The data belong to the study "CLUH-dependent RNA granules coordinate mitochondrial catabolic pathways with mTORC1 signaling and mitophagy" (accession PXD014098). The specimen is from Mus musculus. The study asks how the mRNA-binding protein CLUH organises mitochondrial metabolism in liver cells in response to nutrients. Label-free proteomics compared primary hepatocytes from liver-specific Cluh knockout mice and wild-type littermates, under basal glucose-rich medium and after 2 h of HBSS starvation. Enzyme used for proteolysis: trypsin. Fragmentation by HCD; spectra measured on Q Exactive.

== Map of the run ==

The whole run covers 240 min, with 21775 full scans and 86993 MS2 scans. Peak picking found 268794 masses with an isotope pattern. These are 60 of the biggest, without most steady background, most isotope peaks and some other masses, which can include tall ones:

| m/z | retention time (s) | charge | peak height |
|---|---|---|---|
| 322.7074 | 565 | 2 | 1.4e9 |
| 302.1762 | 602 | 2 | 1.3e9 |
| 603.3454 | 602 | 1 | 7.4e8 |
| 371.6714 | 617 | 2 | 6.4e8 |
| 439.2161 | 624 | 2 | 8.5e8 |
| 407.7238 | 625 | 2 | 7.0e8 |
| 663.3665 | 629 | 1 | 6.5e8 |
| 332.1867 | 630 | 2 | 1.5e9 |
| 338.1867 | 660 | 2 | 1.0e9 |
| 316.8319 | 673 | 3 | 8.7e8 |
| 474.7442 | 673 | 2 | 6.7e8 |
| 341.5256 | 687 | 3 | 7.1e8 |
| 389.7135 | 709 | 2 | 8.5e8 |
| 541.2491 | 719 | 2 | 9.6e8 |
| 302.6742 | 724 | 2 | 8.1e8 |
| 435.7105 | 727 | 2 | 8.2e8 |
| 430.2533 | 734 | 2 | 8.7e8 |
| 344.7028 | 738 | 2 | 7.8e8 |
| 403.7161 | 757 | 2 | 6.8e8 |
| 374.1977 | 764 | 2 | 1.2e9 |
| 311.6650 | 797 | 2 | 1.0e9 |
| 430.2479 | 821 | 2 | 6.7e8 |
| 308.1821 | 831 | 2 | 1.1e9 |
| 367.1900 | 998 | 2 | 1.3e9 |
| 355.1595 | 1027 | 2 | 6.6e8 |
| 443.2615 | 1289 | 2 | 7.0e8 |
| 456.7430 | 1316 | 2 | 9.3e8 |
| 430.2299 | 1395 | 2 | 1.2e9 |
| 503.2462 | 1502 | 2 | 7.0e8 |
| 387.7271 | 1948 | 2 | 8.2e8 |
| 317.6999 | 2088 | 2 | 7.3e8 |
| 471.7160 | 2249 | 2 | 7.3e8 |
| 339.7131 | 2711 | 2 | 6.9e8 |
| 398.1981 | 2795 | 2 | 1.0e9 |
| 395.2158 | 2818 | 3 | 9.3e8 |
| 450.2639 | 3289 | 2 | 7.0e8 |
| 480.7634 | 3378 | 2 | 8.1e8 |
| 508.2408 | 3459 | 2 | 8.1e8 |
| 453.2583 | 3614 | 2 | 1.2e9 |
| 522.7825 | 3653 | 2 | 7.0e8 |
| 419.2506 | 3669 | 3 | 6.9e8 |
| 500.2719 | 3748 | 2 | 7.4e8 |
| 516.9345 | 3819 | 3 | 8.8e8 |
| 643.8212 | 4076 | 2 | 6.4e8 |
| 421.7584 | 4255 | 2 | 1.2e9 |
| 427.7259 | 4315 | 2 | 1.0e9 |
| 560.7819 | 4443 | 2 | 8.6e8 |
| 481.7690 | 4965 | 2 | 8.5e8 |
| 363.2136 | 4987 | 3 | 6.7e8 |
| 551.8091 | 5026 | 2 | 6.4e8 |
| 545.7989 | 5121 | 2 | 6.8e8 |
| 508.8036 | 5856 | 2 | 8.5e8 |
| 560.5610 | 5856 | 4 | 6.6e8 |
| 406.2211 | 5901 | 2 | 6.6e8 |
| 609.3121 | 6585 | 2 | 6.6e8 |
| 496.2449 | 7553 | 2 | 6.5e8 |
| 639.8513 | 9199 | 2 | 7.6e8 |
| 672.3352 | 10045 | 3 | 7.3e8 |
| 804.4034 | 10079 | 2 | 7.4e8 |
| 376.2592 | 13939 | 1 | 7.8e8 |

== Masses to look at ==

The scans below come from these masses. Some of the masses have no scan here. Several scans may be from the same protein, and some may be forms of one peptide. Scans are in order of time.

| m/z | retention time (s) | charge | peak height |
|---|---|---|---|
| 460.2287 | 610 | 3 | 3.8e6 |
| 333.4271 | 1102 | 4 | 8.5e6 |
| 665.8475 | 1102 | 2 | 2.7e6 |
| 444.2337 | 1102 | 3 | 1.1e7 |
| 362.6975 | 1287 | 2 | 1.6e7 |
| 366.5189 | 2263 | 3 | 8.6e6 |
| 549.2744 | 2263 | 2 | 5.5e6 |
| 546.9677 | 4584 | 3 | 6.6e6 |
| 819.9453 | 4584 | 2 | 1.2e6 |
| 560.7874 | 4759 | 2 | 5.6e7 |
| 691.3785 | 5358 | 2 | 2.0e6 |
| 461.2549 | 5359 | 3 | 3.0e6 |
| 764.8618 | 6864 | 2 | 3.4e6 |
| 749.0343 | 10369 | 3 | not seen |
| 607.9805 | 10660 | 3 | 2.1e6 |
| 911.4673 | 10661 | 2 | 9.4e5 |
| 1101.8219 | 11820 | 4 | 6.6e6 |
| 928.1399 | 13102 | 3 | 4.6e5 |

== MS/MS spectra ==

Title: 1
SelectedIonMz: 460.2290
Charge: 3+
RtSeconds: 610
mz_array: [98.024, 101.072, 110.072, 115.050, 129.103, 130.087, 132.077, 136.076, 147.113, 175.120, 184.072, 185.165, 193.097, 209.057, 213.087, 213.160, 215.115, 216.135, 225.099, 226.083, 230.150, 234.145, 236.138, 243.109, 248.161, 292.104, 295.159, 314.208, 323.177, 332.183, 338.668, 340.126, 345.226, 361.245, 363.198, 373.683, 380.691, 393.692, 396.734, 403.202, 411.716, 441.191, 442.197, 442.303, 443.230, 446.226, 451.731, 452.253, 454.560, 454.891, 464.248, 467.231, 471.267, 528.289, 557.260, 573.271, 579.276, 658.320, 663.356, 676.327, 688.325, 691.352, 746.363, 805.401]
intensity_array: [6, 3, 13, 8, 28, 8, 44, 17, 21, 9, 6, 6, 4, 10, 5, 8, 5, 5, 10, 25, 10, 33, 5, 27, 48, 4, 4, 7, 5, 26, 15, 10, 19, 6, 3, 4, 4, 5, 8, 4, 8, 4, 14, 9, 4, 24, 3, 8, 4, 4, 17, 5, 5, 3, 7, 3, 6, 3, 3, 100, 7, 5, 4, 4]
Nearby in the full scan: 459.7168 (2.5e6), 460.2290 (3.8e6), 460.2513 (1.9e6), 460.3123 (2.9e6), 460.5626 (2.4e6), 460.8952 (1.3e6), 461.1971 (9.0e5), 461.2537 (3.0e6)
Candidate sequences:
* RKADGYNQPDSK - 99%
What each peak is: 147.113 y1 +K, 234.145 y2 +S, 446.226 y4 +PD, 688.325 y6 +NQ, 471.267 b4, 236.138 b4^2, 528.289 b5 +G, 691.352 b6 +Y, 805.401 b7 +N, 403.202 b7^2, 467.231 b8^2 +Q, 573.271 b10^2 +PD, 129.103 y1-H2O, 130.087 y1-NH3, 216.135 y2-H2O, 557.260 y5-NH3, 663.356 a6, 101.072 imm. Q, 136.076 imm. Y

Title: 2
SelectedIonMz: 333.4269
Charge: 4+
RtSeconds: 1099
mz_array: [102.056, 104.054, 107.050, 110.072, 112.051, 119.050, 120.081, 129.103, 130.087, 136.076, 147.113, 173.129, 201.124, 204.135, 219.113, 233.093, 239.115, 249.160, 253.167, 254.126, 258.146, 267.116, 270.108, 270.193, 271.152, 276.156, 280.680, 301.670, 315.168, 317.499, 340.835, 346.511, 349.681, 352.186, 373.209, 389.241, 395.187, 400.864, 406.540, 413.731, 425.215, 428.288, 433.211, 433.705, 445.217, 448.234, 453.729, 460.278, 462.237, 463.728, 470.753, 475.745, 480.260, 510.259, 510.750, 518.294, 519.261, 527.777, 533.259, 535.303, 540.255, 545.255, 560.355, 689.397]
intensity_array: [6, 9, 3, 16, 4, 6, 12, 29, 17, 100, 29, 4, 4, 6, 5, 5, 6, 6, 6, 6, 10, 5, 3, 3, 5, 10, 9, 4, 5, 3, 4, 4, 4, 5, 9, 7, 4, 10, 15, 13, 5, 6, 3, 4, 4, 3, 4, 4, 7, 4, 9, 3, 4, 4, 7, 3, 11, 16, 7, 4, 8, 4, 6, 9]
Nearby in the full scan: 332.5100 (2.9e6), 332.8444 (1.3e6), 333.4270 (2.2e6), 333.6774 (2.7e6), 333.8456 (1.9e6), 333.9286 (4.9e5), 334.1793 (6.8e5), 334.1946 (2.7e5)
Candidate sequences:
* LYNNHEIRSGK - 99%
What each peak is: 147.113 y1 +K, 204.135 y2 +G, 560.355 y5 +IRS, 280.680 y5^2, 689.397 y6 +E, 413.731 y7^2 +H, 276.156 y7^3, 470.753 y8^2 +N, 527.777 y9^2 +N, 352.186 y9^3, 406.540 y10^3 +Y, 129.103 y1-H2O, 130.087 y1-NH3, 462.237 y8-NH3^2, 519.261 y9-NH3^2, 249.160 a2, 270.193 internal IR, 102.056 imm. E, 110.072 imm. H, 136.076 imm. Y

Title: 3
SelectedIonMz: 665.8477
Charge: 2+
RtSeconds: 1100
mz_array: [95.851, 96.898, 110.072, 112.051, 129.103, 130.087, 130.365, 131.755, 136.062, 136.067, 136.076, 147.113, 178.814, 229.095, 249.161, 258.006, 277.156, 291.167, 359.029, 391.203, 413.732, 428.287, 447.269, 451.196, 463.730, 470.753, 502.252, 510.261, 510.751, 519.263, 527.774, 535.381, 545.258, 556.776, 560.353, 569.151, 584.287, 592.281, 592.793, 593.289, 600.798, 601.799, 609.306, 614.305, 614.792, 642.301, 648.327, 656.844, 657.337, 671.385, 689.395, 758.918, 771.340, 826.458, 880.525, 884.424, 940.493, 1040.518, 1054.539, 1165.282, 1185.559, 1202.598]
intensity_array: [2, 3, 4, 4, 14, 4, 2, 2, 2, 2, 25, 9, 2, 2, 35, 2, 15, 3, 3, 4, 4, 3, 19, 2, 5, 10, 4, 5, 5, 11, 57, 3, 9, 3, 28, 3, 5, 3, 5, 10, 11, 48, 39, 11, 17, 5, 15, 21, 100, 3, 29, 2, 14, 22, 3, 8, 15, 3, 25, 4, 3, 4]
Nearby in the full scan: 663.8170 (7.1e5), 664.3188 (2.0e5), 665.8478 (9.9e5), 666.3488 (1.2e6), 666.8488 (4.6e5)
Same neutral mass as scan 2, in a different charge state and at about the same time. Recurring here: that scan's y1, y5, y6, y7^2, y8^2 and y9^2.
Candidate sequences:
* LYNNHEIRSGK - 99%
What each peak is: 147.113 y1 +K, 291.167 y3 +SG, 447.269 y4 +R, 560.353 y5 +I, 689.395 y6 +E, 826.458 y7 +H, 413.732 y7^2, 940.493 y8 +N, 470.753 y8^2, 1054.539 y9 +N, 527.774 y9^2, 609.306 y10^2 +Y, 277.156 b2 +LY, 391.203 b3 +N, 642.301 b5 +NH, 771.340 b6 +E, 884.424 b7 +I, 1040.518 b8 +R, 592.793 b10^2 +SG, 129.103 y1-H2O, 130.087 y1-NH3, 671.385 y6-H2O, 519.263 y9-NH3^2, 600.798 y10-NH3^2, 584.287 b10-NH3^2, 249.161 a2, 614.305 a5, 656.844 p-H2O^2, 657.337 p-NH3^2, 229.095 internal NN, 110.072 imm. H, 136.076 imm. Y

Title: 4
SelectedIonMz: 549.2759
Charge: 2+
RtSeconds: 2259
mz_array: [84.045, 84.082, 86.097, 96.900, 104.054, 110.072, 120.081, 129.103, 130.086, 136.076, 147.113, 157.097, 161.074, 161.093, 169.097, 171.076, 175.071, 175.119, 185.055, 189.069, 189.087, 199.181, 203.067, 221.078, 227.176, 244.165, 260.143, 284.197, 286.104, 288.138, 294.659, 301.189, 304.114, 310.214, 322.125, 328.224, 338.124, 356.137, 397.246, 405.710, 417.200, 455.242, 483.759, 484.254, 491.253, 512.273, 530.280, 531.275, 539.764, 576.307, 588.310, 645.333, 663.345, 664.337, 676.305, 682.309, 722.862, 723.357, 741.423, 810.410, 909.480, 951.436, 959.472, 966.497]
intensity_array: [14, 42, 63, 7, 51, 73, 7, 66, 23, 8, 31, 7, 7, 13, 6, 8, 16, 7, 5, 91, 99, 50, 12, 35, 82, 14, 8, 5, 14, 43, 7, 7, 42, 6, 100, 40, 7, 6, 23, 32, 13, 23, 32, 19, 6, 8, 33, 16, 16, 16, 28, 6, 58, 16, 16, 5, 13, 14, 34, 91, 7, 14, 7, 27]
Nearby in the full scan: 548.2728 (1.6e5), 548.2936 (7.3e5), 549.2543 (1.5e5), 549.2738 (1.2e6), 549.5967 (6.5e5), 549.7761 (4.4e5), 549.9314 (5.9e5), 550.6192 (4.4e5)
Candidate sequences:
* MGVFSSRGEK - 99%
What each peak is: 147.113 y1 +K, 576.307 y5, 663.345 y6 +S, 810.410 y7 +F, 405.710 y7^2, 909.480 y8 +V, 455.242 y8^2, 966.497 y9 +G, 483.759 y9^2, 189.069 b2 +MG, 288.138 b3 +V, 951.436 b9, 129.103 y1-H2O, 130.086 y1-NH3, 645.333 y6-H2O, 417.200 b4-H2O, 161.074 a2, 260.143 a3, 84.045 imm. E-H2O, 84.082 imm. K-NH3, 104.054 imm. M, 120.081 imm. F

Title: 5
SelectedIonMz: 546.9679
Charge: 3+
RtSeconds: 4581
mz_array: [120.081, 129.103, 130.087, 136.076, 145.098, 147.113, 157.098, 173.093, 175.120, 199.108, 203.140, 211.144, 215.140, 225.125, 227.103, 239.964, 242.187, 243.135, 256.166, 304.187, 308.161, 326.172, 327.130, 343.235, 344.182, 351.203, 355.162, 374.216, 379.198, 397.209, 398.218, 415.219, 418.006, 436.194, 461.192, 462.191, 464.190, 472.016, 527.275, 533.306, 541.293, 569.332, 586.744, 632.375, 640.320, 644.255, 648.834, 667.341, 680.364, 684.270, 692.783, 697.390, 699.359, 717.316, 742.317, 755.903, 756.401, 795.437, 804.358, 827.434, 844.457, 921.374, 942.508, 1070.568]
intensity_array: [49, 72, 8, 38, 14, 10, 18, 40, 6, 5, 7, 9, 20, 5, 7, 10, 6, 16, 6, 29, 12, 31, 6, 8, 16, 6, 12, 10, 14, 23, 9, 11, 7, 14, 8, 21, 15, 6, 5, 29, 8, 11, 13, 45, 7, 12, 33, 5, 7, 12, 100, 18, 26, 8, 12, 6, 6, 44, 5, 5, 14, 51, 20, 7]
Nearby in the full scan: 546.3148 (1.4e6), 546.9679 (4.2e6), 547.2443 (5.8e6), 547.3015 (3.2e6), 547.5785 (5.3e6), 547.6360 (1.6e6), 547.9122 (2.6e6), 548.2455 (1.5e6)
Candidate sequences:
* KLTPEQFYVTREK - 99%
What each peak is: 147.113 y1 +K, 533.306 y4 +TRE, 632.375 y5 +V, 795.437 y6 +Y, 398.218 y6^2, 942.508 y7 +F, 1070.568 y8 +Q, 648.834 y10^2 +PE, 699.359 y11^2 +T, 755.903 y12^2 +L, 242.187 b2 +KL, 343.235 b3 +T, 569.332 b5 +PE, 697.390 b6 +Q, 844.457 b7 +F, 129.103 y1-H2O, 130.087 y1-NH3, 527.275 y8-NH3^2, 640.320 y10-NH3^2, 680.364 b6-NH3, 827.434 b7-NH3, 541.293 p-NH3^3, 355.162 internal PEQ, 120.081 imm. F, 136.076 imm. Y, 756.401 y12^2 13C

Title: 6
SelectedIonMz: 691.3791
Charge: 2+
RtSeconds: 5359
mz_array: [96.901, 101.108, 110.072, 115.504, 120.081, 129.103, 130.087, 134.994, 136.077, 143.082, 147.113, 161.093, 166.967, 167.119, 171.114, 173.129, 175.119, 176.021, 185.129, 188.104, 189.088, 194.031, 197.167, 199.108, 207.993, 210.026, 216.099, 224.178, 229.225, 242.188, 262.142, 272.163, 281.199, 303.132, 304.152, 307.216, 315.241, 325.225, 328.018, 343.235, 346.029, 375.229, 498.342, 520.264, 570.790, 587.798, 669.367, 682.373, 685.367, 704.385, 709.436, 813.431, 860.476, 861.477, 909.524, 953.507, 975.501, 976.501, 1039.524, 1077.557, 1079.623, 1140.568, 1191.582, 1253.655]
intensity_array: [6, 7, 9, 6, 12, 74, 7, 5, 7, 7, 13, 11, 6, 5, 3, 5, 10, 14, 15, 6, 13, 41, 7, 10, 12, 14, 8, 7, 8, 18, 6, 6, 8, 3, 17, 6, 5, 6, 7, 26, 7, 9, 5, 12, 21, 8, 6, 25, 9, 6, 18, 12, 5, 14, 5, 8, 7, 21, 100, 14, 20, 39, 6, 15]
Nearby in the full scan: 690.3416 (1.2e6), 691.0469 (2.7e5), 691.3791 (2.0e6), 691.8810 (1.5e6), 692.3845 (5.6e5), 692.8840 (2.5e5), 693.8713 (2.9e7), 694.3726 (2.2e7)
Against scan 5, the neutral mass is about 257.14 Da lighter. Shared peaks include that scan's b2 and b3. Moved by the same mass, divided by the ion's charge: scan 5's y7 to 685.367 (y5 here), y8 to 813.431 (y6 here), y10^2 to 520.264 (y8^2 here), y11^2 to 570.790 (y9^2 here).
Candidate sequences:
* KLTPEQFYVTR - 99%
What each peak is: 175.119 y1 +R, 685.367 y5, 813.431 y6 +Q, 1039.524 y8 +PE, 520.264 y8^2, 1140.568 y9 +T, 570.790 y9^2, 1253.655 y10 +L, 242.188 b2 +KL, 343.235 b3 +T, 224.178 b2-H2O, 325.225 b3-H2O, 101.108 a1, 315.241 a3, 682.373 p-H2O^2, 120.081 imm. F, 136.077 imm. Y

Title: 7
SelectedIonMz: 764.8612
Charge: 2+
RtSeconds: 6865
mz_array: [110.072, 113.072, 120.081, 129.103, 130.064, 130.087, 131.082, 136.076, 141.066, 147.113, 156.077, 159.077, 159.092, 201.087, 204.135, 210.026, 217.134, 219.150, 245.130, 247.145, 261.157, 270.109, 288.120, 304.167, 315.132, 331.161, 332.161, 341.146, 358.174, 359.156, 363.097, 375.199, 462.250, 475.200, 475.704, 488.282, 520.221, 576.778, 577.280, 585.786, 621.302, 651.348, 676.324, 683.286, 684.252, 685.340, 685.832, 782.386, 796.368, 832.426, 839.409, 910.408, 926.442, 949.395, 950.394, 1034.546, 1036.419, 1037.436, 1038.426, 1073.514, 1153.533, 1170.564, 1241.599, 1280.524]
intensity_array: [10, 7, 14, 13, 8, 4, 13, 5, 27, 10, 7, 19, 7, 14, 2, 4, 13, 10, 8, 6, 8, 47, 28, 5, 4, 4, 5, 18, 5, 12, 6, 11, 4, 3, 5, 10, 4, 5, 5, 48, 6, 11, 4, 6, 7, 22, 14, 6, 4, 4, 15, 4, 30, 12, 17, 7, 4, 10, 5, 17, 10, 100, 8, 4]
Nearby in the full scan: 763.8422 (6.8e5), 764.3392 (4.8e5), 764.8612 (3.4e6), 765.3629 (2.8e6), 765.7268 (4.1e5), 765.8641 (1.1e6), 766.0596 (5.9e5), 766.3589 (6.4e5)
Candidate sequences:
* GTEAPFSGMYLNNK - 99%
What each peak is: 147.113 y1 +K, 261.157 y2 +N, 375.199 y3 +N, 488.282 y4 +L, 651.348 y5 +Y, 782.386 y6 +M, 839.409 y7 +G, 926.442 y8 +S, 1073.514 y9 +F, 1170.564 y10 +P, 585.786 y10^2, 1241.599 y11 +A, 621.302 y11^2, 685.832 y12^2 +E, 159.077 b2 +GT, 288.120 b3 +E, 359.156 b4 +A, 129.103 y1-H2O, 130.087 y1-NH3, 358.174 y3-NH3, 1153.533 y10-NH3, 576.778 y10-H2O^2, 141.066 b2-H2O, 270.109 b3-H2O, 341.146 b4-H2O, 131.082 a2, 331.161 a4, 201.087 internal EA, 217.134 internal PF-CO, 245.130 internal PF, 332.161 internal PFS, 520.221 internal PFSGM, 683.286 internal PFSGMY, 120.081 imm. F, 136.076 imm. Y, 577.280 y10-H2O^2 13C

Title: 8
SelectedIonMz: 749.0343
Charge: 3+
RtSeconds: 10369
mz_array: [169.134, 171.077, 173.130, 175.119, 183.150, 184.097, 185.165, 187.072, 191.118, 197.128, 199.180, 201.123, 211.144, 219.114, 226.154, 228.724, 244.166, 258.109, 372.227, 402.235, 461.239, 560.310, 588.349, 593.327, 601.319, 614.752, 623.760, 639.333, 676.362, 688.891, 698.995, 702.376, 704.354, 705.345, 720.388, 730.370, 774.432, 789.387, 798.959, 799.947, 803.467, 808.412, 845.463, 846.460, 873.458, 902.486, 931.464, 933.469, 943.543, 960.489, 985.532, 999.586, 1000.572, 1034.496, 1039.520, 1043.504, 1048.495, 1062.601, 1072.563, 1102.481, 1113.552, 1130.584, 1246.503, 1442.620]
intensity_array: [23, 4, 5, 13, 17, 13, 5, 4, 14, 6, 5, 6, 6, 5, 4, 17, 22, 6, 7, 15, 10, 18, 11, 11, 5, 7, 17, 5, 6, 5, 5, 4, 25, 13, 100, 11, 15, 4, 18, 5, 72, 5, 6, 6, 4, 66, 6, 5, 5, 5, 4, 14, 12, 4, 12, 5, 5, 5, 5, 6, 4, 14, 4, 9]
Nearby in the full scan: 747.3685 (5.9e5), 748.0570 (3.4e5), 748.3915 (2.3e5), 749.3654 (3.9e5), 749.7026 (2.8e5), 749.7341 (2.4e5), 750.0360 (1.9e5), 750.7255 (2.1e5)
Candidate sequences: no peptide assigned

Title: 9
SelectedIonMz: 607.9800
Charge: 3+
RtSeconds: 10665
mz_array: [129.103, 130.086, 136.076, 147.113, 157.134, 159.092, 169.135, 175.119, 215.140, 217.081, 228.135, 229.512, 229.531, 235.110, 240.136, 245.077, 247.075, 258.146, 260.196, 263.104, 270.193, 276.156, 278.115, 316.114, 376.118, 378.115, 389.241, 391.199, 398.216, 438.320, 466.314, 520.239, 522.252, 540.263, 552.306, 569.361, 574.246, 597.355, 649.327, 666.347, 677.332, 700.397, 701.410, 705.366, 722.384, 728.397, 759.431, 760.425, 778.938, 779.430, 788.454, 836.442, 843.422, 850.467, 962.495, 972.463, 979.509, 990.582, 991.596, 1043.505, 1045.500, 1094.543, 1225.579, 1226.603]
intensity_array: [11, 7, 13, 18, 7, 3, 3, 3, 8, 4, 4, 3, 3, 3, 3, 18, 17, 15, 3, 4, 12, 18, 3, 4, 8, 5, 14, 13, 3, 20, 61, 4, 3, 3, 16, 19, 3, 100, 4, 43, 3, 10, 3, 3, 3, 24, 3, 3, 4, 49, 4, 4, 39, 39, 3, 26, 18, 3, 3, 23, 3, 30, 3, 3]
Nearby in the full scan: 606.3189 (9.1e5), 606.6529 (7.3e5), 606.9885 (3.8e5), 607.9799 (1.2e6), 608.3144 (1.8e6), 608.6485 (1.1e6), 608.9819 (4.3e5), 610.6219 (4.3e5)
Candidate sequences:
* RLPVMMDEALNYLEK - 99%
What each peak is: 147.113 y1 +K, 276.156 y2 +E, 389.241 y3 +L, 552.306 y4 +Y, 666.347 y5 +N, 779.430 y6 +L, 850.467 y7 +A, 979.509 y8 +E, 1094.543 y9 +D, 1225.579 y10 +M, 270.193 b2 +RL, 466.314 b4 +PV, 597.355 b5 +M, 728.397 b6 +M, 843.422 b7 +D, 972.463 b8 +E, 1043.505 b9 +A, 522.252 b9^2, 129.103 y1-H2O, 130.086 y1-NH3, 258.146 y2-H2O, 649.327 y5-NH3, 175.119 b3-H2O^2, 438.320 a4, 569.361 a5, 700.397 a6, 217.081 internal DE-CO, 228.135 internal LN, 245.077 internal DE, 247.075 internal MD, 278.115 internal NY, 316.114 internal DEA, 376.118 internal MDE, 378.115 internal MMD, 391.199 internal LNY, 520.239 internal NYLE, 136.076 imm. Y

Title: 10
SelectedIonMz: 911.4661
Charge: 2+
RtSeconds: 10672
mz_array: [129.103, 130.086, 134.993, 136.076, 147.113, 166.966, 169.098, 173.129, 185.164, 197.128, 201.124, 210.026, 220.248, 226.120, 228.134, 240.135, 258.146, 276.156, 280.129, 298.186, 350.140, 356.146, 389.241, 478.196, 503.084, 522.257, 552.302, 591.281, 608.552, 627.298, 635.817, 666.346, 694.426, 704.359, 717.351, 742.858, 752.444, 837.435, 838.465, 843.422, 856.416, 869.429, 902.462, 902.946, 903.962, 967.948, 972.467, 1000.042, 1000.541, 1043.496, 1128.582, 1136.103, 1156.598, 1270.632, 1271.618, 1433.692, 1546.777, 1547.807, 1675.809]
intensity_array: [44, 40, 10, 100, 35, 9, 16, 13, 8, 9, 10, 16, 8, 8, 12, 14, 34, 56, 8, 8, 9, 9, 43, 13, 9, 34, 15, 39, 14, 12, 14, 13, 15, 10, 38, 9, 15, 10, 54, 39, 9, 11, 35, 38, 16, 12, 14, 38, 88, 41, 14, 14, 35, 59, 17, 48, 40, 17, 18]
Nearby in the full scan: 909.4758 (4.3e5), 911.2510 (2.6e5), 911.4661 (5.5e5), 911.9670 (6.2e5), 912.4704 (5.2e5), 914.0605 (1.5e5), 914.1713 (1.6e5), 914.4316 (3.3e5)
The same neutral mass as scan 9, at another charge and at about the same time. The peaks in common include scan 9's b8, b9, b9^2, y1, y2, y3, y4 and y5.
Candidate sequences:
* RLPVMMDEALNYLEK - 99%
What each peak is: 147.113 y1 +K, 276.156 y2 +E, 389.241 y3 +L, 552.302 y4 +Y, 666.346 y5 +N, 843.422 b7, 972.467 b8 +E, 1043.496 b9 +A, 522.257 b9^2, 1156.598 b10 +L, 1270.632 b11 +N, 635.817 b11^2, 1433.692 b12 +Y, 717.351 b12^2, 1546.777 b13 +L, 1675.809 b14 +E, 129.103 y1-H2O, 130.086 y1-NH3, 258.146 y2-H2O, 627.298 b11-NH3^2, 902.462 p-H2O^2, 902.946 p-NH3^2, 197.128 internal PV, 228.134 internal LN, 136.076 imm. Y

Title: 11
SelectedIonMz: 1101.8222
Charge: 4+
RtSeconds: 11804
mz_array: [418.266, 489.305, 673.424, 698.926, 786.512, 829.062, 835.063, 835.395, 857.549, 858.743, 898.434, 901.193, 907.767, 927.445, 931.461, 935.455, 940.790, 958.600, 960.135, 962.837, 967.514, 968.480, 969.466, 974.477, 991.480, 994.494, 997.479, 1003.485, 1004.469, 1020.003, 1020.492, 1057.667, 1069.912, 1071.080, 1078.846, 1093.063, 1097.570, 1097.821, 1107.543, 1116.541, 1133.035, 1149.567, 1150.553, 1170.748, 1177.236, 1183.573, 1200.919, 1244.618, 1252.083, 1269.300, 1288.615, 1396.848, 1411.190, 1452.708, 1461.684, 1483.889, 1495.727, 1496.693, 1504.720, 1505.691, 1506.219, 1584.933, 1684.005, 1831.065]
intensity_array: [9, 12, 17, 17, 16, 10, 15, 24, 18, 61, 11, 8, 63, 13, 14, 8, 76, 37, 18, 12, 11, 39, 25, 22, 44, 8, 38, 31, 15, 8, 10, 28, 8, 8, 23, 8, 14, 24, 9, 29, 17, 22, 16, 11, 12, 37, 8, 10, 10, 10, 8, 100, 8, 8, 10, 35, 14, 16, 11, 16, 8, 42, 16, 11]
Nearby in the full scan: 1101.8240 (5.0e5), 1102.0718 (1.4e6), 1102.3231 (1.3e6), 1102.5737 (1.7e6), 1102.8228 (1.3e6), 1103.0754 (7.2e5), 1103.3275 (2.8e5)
Candidate sequences: none found

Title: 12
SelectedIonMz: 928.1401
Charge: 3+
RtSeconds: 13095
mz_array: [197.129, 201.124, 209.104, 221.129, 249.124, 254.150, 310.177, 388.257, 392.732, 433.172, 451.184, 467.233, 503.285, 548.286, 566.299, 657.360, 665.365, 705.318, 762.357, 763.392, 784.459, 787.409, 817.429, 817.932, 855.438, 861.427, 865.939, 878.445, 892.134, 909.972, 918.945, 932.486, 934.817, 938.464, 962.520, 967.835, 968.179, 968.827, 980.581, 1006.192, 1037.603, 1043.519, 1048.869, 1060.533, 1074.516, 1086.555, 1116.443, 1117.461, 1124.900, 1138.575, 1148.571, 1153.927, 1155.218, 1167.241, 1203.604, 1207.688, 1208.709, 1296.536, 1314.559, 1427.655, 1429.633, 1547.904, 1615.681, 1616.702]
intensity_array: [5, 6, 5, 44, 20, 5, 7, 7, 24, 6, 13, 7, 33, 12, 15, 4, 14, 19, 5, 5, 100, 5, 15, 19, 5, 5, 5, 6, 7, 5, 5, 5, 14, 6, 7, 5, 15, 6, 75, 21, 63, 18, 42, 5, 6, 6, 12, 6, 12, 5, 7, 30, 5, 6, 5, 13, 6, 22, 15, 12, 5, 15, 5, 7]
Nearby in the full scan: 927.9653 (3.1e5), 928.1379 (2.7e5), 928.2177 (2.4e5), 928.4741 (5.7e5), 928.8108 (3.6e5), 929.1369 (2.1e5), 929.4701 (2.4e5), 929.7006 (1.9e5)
Candidate sequences: none found

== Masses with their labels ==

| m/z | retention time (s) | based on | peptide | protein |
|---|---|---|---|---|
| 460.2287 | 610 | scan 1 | RKADGYNQPDSK | a variant or close relative of Syncrip |
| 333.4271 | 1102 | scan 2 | LYNNHEIRSGK | Syncrip |
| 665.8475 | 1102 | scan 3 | LYNNHEIRSGK | Syncrip |
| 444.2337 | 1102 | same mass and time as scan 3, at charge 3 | LYNNHEIRSGK | Syncrip |
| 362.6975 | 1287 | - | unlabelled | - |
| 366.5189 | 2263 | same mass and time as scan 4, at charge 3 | MGVFSSRGEK | Alg5 |
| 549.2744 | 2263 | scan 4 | MGVFSSRGEK | Alg5 |
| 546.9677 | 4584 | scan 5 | KLTPEQFYVTREK | Msrb2 |
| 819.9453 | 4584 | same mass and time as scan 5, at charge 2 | KLTPEQFYVTREK | Msrb2 |
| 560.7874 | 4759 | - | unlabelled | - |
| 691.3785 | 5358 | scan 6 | KLTPEQFYVTR | Msrb2 |
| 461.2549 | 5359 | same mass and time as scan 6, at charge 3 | KLTPEQFYVTR | Msrb2 |
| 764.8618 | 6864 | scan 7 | GTEAPFSGMYLNNK | Msrb2 |
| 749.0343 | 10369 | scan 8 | unlabelled | - |
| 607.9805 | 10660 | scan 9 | RLPVMMDEALNYLEK | Alg5 |
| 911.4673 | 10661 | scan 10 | RLPVMMDEALNYLEK | Alg5 |
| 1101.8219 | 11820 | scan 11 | unlabelled | - |
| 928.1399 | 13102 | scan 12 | unlabelled | - |

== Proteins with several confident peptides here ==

- Scans 1, 2 and 3: 2 peptides of Heterogeneous nuclear ribonucleoprotein Q (Syncrip, Q7TMK9) or of its close relatives.
- Scans 4, 9 and 10: 2 peptides of Dolichyl-phosphate beta-glucosyltransferase (Alg5, Q9DB25). These scans cover residues 79-93 and 149-158 of its 324 residues.
- Scans 5, 6 and 7: 3 peptides of Methionine-R-sulfoxide reductase B2, mitochondrial (Msrb2, Q78J03). These scans cover residues 50-76 of its 175 residues.